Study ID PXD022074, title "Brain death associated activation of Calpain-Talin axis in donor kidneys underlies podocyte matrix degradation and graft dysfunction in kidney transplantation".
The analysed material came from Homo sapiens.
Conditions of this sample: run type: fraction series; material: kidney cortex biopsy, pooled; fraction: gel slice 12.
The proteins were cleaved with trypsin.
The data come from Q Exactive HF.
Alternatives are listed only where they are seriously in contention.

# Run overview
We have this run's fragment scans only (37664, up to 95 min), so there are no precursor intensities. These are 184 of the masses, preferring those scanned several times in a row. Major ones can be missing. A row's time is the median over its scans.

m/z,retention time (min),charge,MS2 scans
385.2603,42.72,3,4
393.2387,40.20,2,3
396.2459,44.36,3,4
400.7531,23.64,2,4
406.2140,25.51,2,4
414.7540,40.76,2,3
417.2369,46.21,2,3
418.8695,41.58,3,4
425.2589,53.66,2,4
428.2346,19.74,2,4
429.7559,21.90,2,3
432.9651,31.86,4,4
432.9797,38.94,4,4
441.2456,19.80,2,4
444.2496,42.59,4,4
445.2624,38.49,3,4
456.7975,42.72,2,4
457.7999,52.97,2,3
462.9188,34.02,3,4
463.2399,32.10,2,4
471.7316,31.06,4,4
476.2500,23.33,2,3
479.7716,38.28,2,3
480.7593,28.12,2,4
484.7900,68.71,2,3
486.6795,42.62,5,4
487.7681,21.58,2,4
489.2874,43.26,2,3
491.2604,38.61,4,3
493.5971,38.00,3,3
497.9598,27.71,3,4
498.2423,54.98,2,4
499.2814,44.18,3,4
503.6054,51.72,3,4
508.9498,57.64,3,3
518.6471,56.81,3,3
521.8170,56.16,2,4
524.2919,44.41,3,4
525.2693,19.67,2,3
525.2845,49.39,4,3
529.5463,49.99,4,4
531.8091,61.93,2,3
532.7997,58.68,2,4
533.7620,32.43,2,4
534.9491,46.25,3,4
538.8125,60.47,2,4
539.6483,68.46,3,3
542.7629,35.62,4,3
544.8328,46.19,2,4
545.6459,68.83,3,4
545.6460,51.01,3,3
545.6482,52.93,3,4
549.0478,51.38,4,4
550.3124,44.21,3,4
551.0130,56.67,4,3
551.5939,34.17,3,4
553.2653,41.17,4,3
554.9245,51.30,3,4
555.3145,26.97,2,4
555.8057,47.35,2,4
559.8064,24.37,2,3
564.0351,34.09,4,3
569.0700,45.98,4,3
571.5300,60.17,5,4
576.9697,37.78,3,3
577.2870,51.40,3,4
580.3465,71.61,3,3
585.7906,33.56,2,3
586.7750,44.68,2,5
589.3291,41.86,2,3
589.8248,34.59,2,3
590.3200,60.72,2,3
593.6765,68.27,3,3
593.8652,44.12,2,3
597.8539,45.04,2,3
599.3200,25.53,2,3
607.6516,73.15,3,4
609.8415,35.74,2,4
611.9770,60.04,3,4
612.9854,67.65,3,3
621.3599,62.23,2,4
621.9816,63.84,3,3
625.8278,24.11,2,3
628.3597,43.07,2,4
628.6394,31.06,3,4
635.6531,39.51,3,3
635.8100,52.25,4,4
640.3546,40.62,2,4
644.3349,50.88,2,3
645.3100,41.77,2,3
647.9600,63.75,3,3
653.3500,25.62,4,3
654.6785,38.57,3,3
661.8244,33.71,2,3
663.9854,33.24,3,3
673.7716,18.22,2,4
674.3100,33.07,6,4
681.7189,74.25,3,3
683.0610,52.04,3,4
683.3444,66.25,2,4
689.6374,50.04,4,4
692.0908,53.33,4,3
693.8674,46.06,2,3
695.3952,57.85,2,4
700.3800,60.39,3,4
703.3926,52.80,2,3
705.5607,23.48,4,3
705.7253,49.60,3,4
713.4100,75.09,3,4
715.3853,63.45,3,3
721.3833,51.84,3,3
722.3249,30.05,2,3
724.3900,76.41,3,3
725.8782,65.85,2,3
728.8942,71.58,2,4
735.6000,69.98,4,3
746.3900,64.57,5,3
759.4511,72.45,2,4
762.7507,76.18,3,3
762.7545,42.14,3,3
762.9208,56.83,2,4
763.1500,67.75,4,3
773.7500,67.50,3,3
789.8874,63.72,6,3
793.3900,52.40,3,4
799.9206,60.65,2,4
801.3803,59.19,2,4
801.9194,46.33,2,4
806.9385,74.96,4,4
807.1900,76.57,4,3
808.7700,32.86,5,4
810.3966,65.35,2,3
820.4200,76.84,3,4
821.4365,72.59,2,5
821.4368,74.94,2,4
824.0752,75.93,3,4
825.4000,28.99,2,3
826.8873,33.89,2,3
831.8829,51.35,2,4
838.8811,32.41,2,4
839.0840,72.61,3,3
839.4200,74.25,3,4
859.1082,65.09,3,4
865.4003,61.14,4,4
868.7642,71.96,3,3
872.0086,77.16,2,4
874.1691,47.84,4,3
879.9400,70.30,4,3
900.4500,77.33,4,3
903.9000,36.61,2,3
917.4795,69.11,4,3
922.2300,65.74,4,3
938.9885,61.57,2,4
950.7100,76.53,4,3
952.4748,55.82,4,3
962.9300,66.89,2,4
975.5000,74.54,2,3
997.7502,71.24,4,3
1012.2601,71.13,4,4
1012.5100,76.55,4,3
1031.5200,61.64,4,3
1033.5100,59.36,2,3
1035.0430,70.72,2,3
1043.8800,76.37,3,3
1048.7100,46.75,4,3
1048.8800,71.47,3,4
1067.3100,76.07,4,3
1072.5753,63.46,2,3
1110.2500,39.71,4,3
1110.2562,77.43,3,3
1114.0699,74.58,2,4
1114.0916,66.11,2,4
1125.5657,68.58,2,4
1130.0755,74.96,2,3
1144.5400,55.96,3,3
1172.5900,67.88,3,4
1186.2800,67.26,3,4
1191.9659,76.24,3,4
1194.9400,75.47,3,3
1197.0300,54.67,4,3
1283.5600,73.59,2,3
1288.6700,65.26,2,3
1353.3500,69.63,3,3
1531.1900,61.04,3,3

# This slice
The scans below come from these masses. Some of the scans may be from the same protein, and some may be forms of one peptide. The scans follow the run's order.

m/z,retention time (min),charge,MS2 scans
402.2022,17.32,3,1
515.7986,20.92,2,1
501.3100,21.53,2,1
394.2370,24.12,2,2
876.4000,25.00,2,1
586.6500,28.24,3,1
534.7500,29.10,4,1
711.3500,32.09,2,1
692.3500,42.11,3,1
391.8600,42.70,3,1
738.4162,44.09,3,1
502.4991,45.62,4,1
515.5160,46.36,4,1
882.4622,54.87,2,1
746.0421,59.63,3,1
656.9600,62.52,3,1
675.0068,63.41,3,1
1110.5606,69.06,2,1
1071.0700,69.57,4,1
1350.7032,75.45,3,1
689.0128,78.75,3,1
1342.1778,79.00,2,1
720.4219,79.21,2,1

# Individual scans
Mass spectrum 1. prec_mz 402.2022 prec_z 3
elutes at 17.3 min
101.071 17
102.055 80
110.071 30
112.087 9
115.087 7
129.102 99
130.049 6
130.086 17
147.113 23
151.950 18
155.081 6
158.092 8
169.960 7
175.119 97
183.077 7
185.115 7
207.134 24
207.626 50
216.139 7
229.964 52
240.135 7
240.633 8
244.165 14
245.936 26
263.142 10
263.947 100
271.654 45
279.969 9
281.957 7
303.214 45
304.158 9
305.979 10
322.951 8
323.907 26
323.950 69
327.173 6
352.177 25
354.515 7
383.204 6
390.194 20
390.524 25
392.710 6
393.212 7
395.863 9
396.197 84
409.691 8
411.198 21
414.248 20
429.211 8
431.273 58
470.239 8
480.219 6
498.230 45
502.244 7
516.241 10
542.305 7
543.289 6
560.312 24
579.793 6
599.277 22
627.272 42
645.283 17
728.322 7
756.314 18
Peak annotations: {"175.119": "y1", "303.214": "y2", "431.273": "y3", "216.139": "y3²⁺", "560.312": "y4", "354.515": "y8³⁺", "429.211": "b3", "516.241": "b4", "645.283": "b5", "158.092": "y1-NH3", "414.248": "y3-NH3", "207.626": "y3-NH3²⁺", "542.305": "y4-H2O", "543.289": "y4-NH3", "271.654": "y4-H2O²⁺", "411.198": "b3-H2O", "498.230": "b4-H2O", "627.272": "b5-H2O", "756.314": "b6-H2O", "396.197": "precursor-H2O³⁺", "101.071": "imm Q", "102.055": "imm E", "112.087": "imm R-NH3"}
Proposed peptides:
  [Acetyl]-TRESEEQKR, strong
From: Glutamate dehydrogenase 1, mitochondrial (GLUD1, P00367)

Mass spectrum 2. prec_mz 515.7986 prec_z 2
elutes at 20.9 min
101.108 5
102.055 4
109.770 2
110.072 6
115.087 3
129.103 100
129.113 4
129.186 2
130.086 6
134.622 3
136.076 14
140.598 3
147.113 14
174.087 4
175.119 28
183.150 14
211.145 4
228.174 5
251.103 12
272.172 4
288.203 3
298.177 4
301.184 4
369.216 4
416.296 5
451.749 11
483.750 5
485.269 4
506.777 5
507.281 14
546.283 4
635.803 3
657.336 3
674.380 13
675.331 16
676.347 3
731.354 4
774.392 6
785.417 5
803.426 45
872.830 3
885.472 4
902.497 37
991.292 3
Peak annotations: {"147.113": "y1", "416.296": "y3", "674.380": "y5", "803.426": "y6", "902.497": "y7", "451.749": "y7²⁺", "228.174": "b2", "129.103": "y1-H2O", "130.086": "y1-NH3", "785.417": "y6-H2O", "885.472": "y7-NH3", "211.145": "b2-NH3", "101.108": "a1", "507.281": "precursor-NH3²⁺", "102.055": "imm E", "129.113": "imm R"}
Proposed peptides:
  KVEEELRK, very strong
From: General transcription factor 3C polypeptide 5 (GTF3C5, Q9Y5Q8)

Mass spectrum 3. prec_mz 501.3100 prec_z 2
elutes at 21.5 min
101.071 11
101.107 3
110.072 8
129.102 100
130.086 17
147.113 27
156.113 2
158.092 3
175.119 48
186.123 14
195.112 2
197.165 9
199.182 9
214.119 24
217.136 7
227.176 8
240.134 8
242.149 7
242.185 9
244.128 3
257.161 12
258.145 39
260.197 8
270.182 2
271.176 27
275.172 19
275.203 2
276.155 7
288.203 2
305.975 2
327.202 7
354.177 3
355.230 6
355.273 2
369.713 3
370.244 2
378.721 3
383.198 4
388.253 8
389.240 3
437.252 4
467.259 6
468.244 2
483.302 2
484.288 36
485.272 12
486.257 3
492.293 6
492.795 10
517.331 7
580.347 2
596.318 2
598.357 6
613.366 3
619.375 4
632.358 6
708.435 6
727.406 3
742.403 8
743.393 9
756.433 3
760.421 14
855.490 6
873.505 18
Peak annotations: {"147.113": "y1", "276.155": "y2", "389.240": "y3", "873.505": "y7", "257.161": "b2", "370.244": "b3", "613.366": "b5", "855.490": "b7", "129.102": "y1-H2O", "130.086": "y1-NH3", "258.145": "y2-H2O", "240.134": "b2-NH3", "101.107": "a1", "492.795": "precursor-NH3²⁺", "101.071": "imm Q"}
Proposed peptides:
  KQLRSIEK, very strong
From: Coiled-coil domain-containing protein 86 (CCDC86, Q9H6F5)
Likely also present: KLQDKIEK (2+, m/z 501.30): b2 242.185, b4 485.272, y4 517.331, y5 632.358, y6 760.421

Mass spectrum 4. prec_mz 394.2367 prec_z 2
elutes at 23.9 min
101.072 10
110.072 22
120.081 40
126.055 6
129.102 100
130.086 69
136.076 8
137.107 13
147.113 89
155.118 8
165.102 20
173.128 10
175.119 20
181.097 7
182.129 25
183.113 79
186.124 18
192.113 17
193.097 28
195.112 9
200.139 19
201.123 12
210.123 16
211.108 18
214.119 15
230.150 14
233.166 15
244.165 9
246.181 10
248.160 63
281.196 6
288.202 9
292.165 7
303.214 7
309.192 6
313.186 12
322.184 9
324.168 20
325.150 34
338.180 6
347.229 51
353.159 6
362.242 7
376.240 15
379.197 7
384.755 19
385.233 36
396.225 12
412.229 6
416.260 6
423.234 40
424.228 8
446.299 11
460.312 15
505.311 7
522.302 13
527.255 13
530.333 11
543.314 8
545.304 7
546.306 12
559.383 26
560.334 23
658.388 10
Peak annotations: {"147.113": "y1", "246.181": "y2", "347.229": "y3", "446.299": "y4", "129.102": "y1-H2O", "130.086": "y1-NH3", "543.314": "y5-NH3", "210.123": "b2-H2O", "211.108": "b2-NH3", "324.168": "b3-H2O", "325.150": "b3-NH3", "423.234": "b4-H2O", "200.139": "a2", "385.233": "precursor-H2O²⁺"}
Proposed peptides:
  [Acetyl]-GKNVTVK, strong
From: Nucleosome assembly protein 1-like 4 (NAP1L4, Q99733)

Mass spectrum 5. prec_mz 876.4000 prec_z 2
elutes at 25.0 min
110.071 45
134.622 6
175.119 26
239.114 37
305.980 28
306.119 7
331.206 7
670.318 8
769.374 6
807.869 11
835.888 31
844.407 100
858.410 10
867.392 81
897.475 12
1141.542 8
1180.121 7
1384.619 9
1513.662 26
Peak annotations: {"175.119": "y1", "670.318": "y6", "769.374": "y7", "897.475": "y8", "1141.542": "y10", "1384.619": "y12", "1513.662": "y13", "807.869": "y14²⁺", "239.114": "b2", "867.392": "precursor-H2O²⁺", "110.071": "imm H"}
Proposed peptides:
  HTENEEDKVSSSSFR, very strong
From: Bifunctional coenzyme A synthase (COASY, Q13057)

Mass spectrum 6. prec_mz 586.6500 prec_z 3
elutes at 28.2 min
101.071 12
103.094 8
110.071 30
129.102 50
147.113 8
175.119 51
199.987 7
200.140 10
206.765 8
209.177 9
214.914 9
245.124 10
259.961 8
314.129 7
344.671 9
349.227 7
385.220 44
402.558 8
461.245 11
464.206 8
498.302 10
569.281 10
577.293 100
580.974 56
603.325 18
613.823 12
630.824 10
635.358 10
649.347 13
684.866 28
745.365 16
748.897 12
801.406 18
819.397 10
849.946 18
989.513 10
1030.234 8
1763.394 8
Peak annotations: {"175.119": "y1", "461.245": "y4", "603.325": "y6", "819.397": "y8", "989.513": "y10", "630.824": "y12²⁺", "801.406": "y15²⁺", "498.302": "b4", "385.220": "b6²⁺", "613.823": "b11²⁺", "649.347": "b12²⁺", "684.866": "b13²⁺", "748.897": "b14²⁺", "245.124": "y2-NH3", "580.974": "precursor-NH3³⁺", "101.071": "imm Q"}
Proposed peptides:
  RIVERDGLSEAAAQSR, strong
From: Bifunctional coenzyme A synthase (COASY, Q13057)

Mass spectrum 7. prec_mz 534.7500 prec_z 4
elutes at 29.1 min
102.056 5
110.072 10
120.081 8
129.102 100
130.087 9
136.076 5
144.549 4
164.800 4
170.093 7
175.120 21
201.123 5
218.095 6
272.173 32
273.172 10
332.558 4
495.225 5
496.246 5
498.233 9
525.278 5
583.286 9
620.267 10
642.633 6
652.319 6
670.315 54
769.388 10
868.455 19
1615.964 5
Against scan 5, the neutral mass is about 384.19 Da heavier. Shared peaks include that scan's y1, y6 and y7.
Peak annotations: {"175.120": "y1", "583.286": "y5", "670.315": "y6", "769.388": "y7", "498.233": "b8²⁺", "620.267": "b10²⁺", "201.123": "a2", "102.056": "imm E", "110.072": "imm H", "120.081": "imm F"}
Proposed peptides:
  DLRHTENEEDKVSSSSFR, strong
From: Bifunctional coenzyme A synthase (COASY, Q13057)

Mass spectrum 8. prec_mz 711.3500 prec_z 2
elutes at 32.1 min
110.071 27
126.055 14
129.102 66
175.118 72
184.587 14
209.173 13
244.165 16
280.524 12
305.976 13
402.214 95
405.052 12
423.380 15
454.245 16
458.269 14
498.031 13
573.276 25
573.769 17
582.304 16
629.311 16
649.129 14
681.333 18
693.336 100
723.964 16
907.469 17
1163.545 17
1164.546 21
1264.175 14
Peak annotations: -
Proposed peptides: unknown

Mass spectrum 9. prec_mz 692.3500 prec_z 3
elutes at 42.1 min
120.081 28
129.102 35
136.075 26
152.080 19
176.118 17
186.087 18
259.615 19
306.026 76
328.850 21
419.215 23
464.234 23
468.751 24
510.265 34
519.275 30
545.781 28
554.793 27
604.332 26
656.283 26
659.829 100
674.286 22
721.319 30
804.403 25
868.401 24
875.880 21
Peak annotations: {"464.234": "y4", "868.401": "y8", "419.215": "b7²⁺", "468.751": "b8²⁺", "519.275": "b9²⁺", "554.793": "b10²⁺", "604.332": "b11²⁺", "804.403": "y8-CH4SO", "510.265": "b9-H2O²⁺", "120.081": "imm F"}
Proposed peptides:
  VVDTRHEVTAVFAADAM[Oxidation]AR, strong
From: 2-hydroxyacyl-CoA lyase 2 (ILVBL, A1L0T0)

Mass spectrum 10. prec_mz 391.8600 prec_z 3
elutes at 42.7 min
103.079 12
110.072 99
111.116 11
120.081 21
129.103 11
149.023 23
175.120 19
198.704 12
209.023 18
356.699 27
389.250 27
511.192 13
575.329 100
Peak annotations: {"175.120": "y1", "389.250": "b3", "575.329": "b5", "120.081": "imm F"}
Proposed peptides:
  KFIADC[Carbamidomethyl]YTR, moderate
From: Ubiquitin carboxyl-terminal hydrolase 24 (USP24, Q9UPU5), if the peptide is right

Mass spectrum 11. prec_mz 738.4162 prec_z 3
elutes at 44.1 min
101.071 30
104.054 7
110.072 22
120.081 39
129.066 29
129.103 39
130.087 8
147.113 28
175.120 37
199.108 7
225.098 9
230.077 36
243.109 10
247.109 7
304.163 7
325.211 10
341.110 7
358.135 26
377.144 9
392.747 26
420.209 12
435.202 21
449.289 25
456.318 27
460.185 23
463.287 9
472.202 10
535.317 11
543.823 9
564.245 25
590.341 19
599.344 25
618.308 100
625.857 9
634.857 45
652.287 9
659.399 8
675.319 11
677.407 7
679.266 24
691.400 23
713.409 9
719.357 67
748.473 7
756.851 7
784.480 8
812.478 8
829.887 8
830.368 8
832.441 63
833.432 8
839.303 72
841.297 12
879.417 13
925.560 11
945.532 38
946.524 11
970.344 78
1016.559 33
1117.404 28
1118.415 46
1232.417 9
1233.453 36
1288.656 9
Peak annotations: {"147.113": "y1", "420.209": "y4", "618.308": "y6", "719.357": "y7", "832.441": "y8", "945.532": "y9", "1016.559": "y10", "1288.656": "y13", "713.409": "b6", "812.478": "b7", "925.560": "b8", "463.287": "b8²⁺", "535.317": "b10²⁺", "599.344": "b11²⁺", "634.857": "b12²⁺", "691.400": "b13²⁺", "129.103": "y1-H2O", "130.087": "y1-NH3", "590.341": "b11-H2O²⁺", "625.857": "b12-H2O²⁺", "784.480": "a7", "472.202": "PTSAD internal", "101.071": "imm Q", "104.054": "imm M"}
Proposed peptides:
  AKRPLM[Oxidation]VLGSQALLTPTSADK, very strong
From: 2-hydroxyacyl-CoA lyase 2 (ILVBL, A1L0T0)
Likely also present: GANDFMC[Carbamidomethyl]DEMER (2+, m/z 737.77): b2 129.066, y1 175.120, b3 243.109, y2 304.163, b4 358.135, y3 435.202, y4 564.245, y5 679.266, y6 839.303, y7 970.344, y8 1117.404

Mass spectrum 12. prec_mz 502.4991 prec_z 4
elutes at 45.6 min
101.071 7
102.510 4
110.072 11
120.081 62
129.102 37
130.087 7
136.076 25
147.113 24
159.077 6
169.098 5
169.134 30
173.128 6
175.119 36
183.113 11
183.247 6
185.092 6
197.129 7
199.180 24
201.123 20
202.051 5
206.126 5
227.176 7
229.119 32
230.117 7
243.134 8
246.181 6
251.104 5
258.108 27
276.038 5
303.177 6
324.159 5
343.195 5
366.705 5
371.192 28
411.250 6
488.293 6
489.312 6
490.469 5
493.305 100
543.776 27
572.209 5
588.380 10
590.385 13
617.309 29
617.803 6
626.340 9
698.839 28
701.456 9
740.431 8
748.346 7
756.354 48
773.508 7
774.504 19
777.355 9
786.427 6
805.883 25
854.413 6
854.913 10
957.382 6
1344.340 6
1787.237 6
Peak annotations: {"175.119": "y1", "543.776": "y8²⁺", "617.309": "y9²⁺", "698.839": "y10²⁺", "756.354": "y11²⁺", "805.883": "y12²⁺", "854.413": "y13²⁺", "229.119": "b2", "201.123": "a2", "101.071": "imm Q", "110.072": "imm H", "120.081": "imm F", "136.076": "imm Y", "854.913": "y13²⁺ isotope"}
Proposed peptides:
  LDAPVDYFYRPETQHR, very strong
From: General transcription factor 3C polypeptide 5 (GTF3C5, Q9Y5Q8)

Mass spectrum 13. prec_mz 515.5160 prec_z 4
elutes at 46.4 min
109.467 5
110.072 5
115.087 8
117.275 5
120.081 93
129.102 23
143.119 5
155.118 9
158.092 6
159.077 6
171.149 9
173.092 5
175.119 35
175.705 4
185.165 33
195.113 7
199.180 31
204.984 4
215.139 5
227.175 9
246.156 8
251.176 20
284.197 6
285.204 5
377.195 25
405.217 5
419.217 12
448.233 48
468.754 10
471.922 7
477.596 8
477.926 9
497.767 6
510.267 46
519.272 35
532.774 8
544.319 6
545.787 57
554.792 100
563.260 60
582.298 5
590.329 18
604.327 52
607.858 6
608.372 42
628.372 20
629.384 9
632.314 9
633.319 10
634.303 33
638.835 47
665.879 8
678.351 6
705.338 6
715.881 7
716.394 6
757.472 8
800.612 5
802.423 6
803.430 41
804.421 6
Against scan 9, the neutral mass is about 15.99 Da lighter. Shared peaks include that scan's b7²⁺, b8²⁺, b9²⁺, b10²⁺ and b11²⁺. Moved by the same mass: that scan's y4 to 448.233.
Peak annotations: {"175.119": "y1", "246.156": "y2", "377.195": "y3", "448.233": "y4", "563.260": "y5", "634.303": "y6", "705.338": "y7", "419.217": "b7²⁺", "468.754": "b8²⁺", "519.272": "b9²⁺", "554.792": "b10²⁺", "604.327": "b11²⁺", "158.092": "y1-NH3", "510.267": "b9-H2O²⁺", "545.787": "b10-H2O²⁺", "171.149": "a2", "173.092": "TA internal", "110.072": "imm H", "120.081": "imm F"}
Proposed peptides:
  VVDTRHEVTAVFAADAMAR, very strong
From: 2-hydroxyacyl-CoA lyase 2 (ILVBL, A1L0T0)

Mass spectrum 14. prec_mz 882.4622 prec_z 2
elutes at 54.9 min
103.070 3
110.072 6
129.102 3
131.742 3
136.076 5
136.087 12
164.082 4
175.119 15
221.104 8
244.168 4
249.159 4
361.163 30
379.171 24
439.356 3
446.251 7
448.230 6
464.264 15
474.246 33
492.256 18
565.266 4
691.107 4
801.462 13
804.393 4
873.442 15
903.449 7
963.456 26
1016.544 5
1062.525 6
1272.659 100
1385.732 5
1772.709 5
Peak annotations: {"175.119": "y1", "565.266": "y4", "963.456": "y8", "1062.525": "y9", "1272.659": "y11", "1385.732": "y12", "164.082": "b1", "221.104": "b2", "379.171": "b4", "492.256": "b5", "801.462": "b8", "361.163": "b4-H2O", "474.246": "b5-H2O", "136.087": "a1", "464.264": "a5", "873.442": "precursor-H2O²⁺", "110.072": "imm H"}
Proposed peptides:
  [Delta:H(2)C(2)]-HGGTIPIVPTAEFQDR, strong
From: Glutamate dehydrogenase 1, mitochondrial (GLUD1, P00367)

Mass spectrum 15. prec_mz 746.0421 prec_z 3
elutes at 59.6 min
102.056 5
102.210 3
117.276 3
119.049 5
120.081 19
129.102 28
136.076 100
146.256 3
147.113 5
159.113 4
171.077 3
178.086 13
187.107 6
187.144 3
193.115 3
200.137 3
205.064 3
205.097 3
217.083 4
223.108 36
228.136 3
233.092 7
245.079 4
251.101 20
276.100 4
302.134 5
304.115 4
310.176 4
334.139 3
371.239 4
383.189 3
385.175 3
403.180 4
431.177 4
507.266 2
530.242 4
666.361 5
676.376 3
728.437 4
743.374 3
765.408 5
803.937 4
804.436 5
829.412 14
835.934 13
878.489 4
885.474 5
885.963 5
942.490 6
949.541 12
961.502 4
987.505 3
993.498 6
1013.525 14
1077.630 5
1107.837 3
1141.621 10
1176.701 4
Peak annotations: {"147.113": "y1", "310.176": "y2", "829.412": "y7", "942.490": "y8", "1013.525": "y9", "507.266": "y9²⁺", "1141.621": "y10", "835.934": "y15²⁺", "885.474": "y16²⁺", "993.498": "y18²⁺", "251.101": "b2", "129.102": "y1-H2O", "765.408": "y7-CH4SO", "878.489": "y8-CH4SO", "1077.630": "y10-CH4SO", "1176.701": "y11-CH4SO", "676.376": "y12-H2O²⁺", "803.937": "y15-CH4SO²⁺", "961.502": "y18-CH4SO²⁺", "233.092": "b2-H2O", "334.139": "b3-H2O", "223.108": "a2", "159.113": "VS-CO internal", "187.107": "VS internal", "200.137": "KA internal", "217.083": "TD internal", "302.134": "DVS internal", "304.115": "STD internal", "403.180": "STDV internal", "431.177": "SVDE internal", "102.056": "imm E", "136.076": "imm Y", "804.436": "y15-CH4SO²⁺ isotope"}
Proposed peptides:
  YSTDVSVDEVKALASLM[Oxidation]TYK, strong
From: Glutamate dehydrogenase 1, mitochondrial (GLUD1, P00367) (or a close relative)

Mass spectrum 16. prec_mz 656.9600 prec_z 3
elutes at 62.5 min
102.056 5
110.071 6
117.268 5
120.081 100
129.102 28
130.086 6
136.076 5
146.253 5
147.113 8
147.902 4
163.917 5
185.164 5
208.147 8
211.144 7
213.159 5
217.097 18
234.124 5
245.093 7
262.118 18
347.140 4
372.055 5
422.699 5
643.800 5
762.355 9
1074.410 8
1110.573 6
Peak annotations: -
Proposed peptides: unassigned

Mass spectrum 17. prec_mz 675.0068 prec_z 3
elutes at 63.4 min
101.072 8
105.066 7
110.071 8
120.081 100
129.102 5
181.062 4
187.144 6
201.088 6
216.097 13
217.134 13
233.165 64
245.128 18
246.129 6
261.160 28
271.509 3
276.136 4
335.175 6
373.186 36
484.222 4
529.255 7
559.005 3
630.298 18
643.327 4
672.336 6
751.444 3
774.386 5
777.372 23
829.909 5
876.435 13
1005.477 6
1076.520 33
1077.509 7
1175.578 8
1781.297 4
Peak annotations: {"335.175": "y3", "529.255": "y5", "630.298": "y6", "777.372": "y7", "876.435": "y8", "1005.477": "y9", "1076.520": "y10", "1175.578": "y11", "774.386": "y14²⁺", "261.160": "b2", "129.102": "y1-H2O", "643.327": "y12-H2O²⁺", "829.909": "y15-NH3²⁺", "233.165": "a2", "201.088": "AE internal", "216.097": "SQ internal", "217.134": "PF-CO internal", "245.128": "PF internal", "276.136": "FQ internal", "373.186": "QPF internal", "672.336": "PFQVAE internal", "101.072": "imm Q", "110.071": "imm H", "120.081": "imm F", "246.129": "PF internal isotope"}
Proposed peptides:
  FLSQPFQVAEVFTGHMGK, very strong
From: ATP synthase F(1) complex subunit beta, mitochondrial (ATP5F1B, P06576)

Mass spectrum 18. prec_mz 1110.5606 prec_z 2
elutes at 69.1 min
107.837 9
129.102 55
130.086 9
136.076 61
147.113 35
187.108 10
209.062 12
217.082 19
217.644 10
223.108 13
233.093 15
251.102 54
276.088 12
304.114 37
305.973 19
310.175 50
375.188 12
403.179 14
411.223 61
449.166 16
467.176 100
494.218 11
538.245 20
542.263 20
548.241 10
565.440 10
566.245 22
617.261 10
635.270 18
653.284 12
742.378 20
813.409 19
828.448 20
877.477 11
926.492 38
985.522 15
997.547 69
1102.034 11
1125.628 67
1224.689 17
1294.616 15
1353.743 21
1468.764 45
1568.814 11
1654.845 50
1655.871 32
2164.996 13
Relative to scan 15, this peptide measures about 16.00 Da lighter. Shared peaks include scan 15's b2, y1 and y2. Moved by the same mass, divided by the ion's charge: scan 15's y7 to 813.409, y8 to 926.492, y9 to 997.547, y10 to 1125.628, y16²⁺ to 877.477.
Peak annotations: {"147.113": "y1", "310.175": "y2", "411.223": "y3", "542.263": "y4", "742.378": "y6", "813.409": "y7", "926.492": "y8", "997.547": "y9", "1125.628": "y10", "1224.689": "y11", "1353.743": "y12", "1468.764": "y13", "1654.845": "y15", "877.477": "y16²⁺", "985.522": "y18²⁺", "251.102": "b2", "467.176": "b4", "566.245": "b5", "653.284": "b6", "1294.616": "b12", "129.102": "y1-H2O", "130.086": "y1-NH3", "233.093": "b2-H2O", "449.166": "b4-H2O", "548.241": "b5-H2O", "635.270": "b6-H2O", "223.108": "a2", "1102.034": "precursor-NH3²⁺", "187.108": "VS internal", "217.082": "TD internal", "304.114": "STD internal", "403.179": "STDV internal", "136.076": "imm Y"}
Proposed peptides:
  YSTDVSVDEVKALASLMTYK, very strong
From: Glutamate dehydrogenase 1, mitochondrial (GLUD1, P00367) (or a close relative)

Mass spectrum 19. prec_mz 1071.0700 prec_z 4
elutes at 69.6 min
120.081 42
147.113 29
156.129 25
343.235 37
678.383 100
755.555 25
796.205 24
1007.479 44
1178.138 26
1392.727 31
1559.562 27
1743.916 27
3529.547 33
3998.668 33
Peak annotations: {"147.113": "y1", "343.235": "y3", "1007.479": "y9", "678.383": "b6", "1178.138": "b22²⁺", "120.081": "imm F"}
Proposed peptides:
  TKSTFLPPLPTSVQNLAHPPEVVLTDFQTLDGSQYNPVK via the M+2 peak, weak
From: Bifunctional coenzyme A synthase (COASY, Q13057), if the peptide is right

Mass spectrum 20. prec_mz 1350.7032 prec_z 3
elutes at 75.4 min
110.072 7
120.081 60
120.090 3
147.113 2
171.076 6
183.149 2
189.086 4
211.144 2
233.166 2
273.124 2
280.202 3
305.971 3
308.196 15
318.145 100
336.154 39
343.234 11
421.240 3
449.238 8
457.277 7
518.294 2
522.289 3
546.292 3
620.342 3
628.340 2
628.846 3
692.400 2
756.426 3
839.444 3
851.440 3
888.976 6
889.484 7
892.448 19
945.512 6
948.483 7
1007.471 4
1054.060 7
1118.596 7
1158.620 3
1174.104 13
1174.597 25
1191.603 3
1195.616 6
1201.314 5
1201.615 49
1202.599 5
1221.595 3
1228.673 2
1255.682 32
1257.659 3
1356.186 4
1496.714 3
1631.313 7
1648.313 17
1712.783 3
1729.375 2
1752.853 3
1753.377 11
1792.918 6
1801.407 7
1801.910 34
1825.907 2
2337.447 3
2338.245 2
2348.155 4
Peak annotations: {"147.113": "y1", "343.234": "y3", "457.277": "y4", "620.342": "y5", "892.448": "y8", "1007.471": "y9", "1221.595": "y11", "1496.714": "y13", "1712.783": "y15", "1825.907": "y16", "1174.104": "y21²⁺", "1801.407": "y33²⁺", "189.086": "b2", "336.154": "b3", "449.238": "b4", "546.292": "b5", "756.426": "b7", "2338.245": "b22", "1792.918": "y33-NH3²⁺", "171.076": "b2-H2O", "318.145": "b3-H2O", "421.240": "a4", "518.294": "a5", "183.149": "LP-CO internal", "211.144": "LP internal", "308.196": "LPP internal", "522.289": "PPEVV internal", "110.072": "imm H", "120.081": "imm F", "1174.597": "y21²⁺ isotope"}
Proposed peptides:
  STFLPPLPTSVQNLAHPPEVVLTDFQTLDGSQYNPVK, strong
From: Bifunctional coenzyme A synthase (COASY, Q13057)

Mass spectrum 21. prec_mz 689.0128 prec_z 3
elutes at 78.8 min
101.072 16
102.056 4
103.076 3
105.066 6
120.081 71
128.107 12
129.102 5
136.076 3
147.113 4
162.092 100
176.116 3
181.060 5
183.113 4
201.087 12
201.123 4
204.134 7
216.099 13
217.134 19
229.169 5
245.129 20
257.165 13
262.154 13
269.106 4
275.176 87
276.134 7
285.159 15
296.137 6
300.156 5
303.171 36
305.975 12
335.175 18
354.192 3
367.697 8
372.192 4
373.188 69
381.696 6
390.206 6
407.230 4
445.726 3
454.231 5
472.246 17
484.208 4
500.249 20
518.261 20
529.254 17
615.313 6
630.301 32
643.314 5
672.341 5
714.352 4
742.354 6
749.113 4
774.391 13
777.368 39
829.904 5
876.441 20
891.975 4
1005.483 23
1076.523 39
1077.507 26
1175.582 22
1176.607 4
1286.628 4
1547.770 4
Relative to scan 17, this peptide measures about 42.02 Da heavier. The peaks in common include scan 17's y5, y6, y7, y8, y9, y10, y11 and y14²⁺. Shifted by that mass: that scan's b2 to 303.171.
Peak annotations: {"147.113": "y1", "204.134": "y2", "335.175": "y3", "529.254": "y5", "630.301": "y6", "777.368": "y7", "876.441": "y8", "1005.483": "y9", "1076.523": "y10", "1175.582": "y11", "1547.770": "y14", "774.391": "y14²⁺", "303.171": "b2", "390.206": "b3", "518.261": "b4", "615.313": "b5", "129.102": "y1-H2O", "1286.628": "y12-NH3", "829.904": "y15-NH3²⁺", "285.159": "b2-H2O", "372.192": "b3-H2O", "500.249": "b4-H2O", "162.092": "a1", "275.176": "a2", "183.113": "LS-H2O internal", "201.087": "AE internal", "201.123": "LS internal", "216.099": "SQ internal", "217.134": "PF-CO internal", "245.129": "PF internal", "269.106": "HM internal", "276.134": "FQ internal", "296.137": "TGH internal", "300.156": "VAE internal", "373.188": "QPF internal", "101.072": "imm Q", "102.056": "imm E", "120.081": "imm F"}
Proposed peptides:
  [Acetyl]-FLSQPFQVAEVFTGHMGK, strong
From: ATP synthase F(1) complex subunit beta, mitochondrial (ATP5F1B, P06576)

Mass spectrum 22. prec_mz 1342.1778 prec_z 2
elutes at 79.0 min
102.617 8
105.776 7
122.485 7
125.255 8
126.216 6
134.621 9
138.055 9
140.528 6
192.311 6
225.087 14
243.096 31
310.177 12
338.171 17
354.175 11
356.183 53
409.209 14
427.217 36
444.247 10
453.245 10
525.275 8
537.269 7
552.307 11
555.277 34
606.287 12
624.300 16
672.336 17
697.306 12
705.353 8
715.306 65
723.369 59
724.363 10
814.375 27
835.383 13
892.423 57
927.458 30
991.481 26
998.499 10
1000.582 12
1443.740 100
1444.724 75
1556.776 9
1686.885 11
Peak annotations: {"310.177": "y2", "525.275": "y4", "672.336": "y5", "835.383": "y6", "892.423": "y7", "991.481": "y8", "1443.740": "y12", "243.096": "b2", "356.183": "b3", "427.217": "b4", "555.277": "b5", "715.306": "b6", "814.375": "b7", "927.458": "b8", "998.499": "b9", "225.087": "b2-H2O", "338.171": "b3-H2O", "409.209": "b4-H2O", "537.269": "b5-H2O", "697.306": "b6-H2O", "354.175": "PQQ internal", "453.245": "PQQV internal"}
Proposed peptides:
  [Acetyl]-EALAQC[Carbamidomethyl]VLAEIPQQVVGYFNTYK, strong
From: Copine-3 (CPNE3, O75131)

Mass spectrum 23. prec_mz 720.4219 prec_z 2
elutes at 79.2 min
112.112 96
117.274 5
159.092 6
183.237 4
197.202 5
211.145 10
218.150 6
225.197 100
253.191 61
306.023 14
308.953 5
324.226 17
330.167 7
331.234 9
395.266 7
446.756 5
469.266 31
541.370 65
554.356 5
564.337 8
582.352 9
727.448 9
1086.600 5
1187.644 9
Peak annotations: {"218.150": "y2", "331.234": "y3", "541.370": "y5", "727.448": "y6", "1086.600": "y9", "1187.644": "y10", "253.191": "b2", "469.266": "b4", "582.352": "b5", "564.337": "b5-H2O", "112.112": "a1", "225.197": "a2", "554.356": "a5", "211.145": "PI internal", "324.226": "PII internal", "330.167": "LTD internal", "395.266": "PIIA internal", "159.092": "imm W"}
Proposed peptides:
  [Delta:H(2)C(2)]-ILTDIMWPIIAK, strong
From: Bifunctional coenzyme A synthase (COASY, Q13057)

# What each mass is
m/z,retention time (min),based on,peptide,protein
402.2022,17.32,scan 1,[Acetyl]-TRESEEQKR,GLUD1
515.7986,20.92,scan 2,KVEEELRK,GTF3C5
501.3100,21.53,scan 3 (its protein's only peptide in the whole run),KQLRSIEK,CCDC86 (rests on one peptide)
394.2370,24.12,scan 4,[Acetyl]-GKNVTVK,NAP1L4
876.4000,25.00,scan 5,HTENEEDKVSSSSFR,COASY
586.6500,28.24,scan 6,RIVERDGLSEAAAQSR,COASY
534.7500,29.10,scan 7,DLRHTENEEDKVSSSSFR,COASY
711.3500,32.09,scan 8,not assigned,-
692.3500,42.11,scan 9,VVDTRHEVTAVFAADAM[Oxidation]AR,ILVBL
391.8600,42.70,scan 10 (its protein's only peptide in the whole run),KFIADC[Carbamidomethyl]YTR (uncertain),"USP24, if the peptide is right (rests on one peptide)"
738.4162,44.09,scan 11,AKRPLM[Oxidation]VLGSQALLTPTSADK,ILVBL
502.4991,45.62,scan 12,LDAPVDYFYRPETQHR,GTF3C5
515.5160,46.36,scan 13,VVDTRHEVTAVFAADAMAR,ILVBL
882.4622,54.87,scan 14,[Delta:H(2)C(2)]-HGGTIPIVPTAEFQDR,GLUD1
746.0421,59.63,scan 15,YSTDVSVDEVKALASLM[Oxidation]TYK,GLUD1 (or a close relative)
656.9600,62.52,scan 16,not assigned,-
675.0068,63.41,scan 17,FLSQPFQVAEVFTGHMGK,ATP5F1B
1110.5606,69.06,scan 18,YSTDVSVDEVKALASLMTYK,GLUD1 (or a close relative)
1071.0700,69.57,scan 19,TKSTFLPPLPTSVQNLAHPPEVVLTDFQTLDGSQYNPVK via the M+2 peak (uncertain),"COASY, if the peptide is right"
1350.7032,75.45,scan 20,STFLPPLPTSVQNLAHPPEVVLTDFQTLDGSQYNPVK,COASY
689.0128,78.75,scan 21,[Acetyl]-FLSQPFQVAEVFTGHMGK,ATP5F1B
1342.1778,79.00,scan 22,[Acetyl]-EALAQC[Carbamidomethyl]VLAEIPQQVVGYFNTYK,CPNE3
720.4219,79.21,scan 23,[Delta:H(2)C(2)]-ILTDIMWPIIAK,COASY

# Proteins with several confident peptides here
- Scans 1, 14, 15 and 18: 3 peptides of Glutamate dehydrogenase 1, mitochondrial (GLUD1, P00367). These scans cover residues 91-99, 152-171 and 481-496 of its 558 residues. 1 of the peptides could also come from a close relative.
- Scans 2 and 12: 2 peptides of General transcription factor 3C polypeptide 5 (GTF3C5, Q9Y5Q8). These scans cover residues 176-191 and 249-256 of its 519 residues.
- Scans 5, 6, 7, 20 and 23: 5 peptides of Bifunctional coenzyme A synthase (COASY, Q13057). These scans cover residues 94-130, 320-337, 439-450 and 499-514 of its 564 residues. Scan 19 may belong here too.
- Scans 9, 11 and 13: 2 peptides of 2-hydroxyacyl-CoA lyase 2 (ILVBL, A1L0T0). These scans cover residues 92-110 and 283-303 of its 632 residues.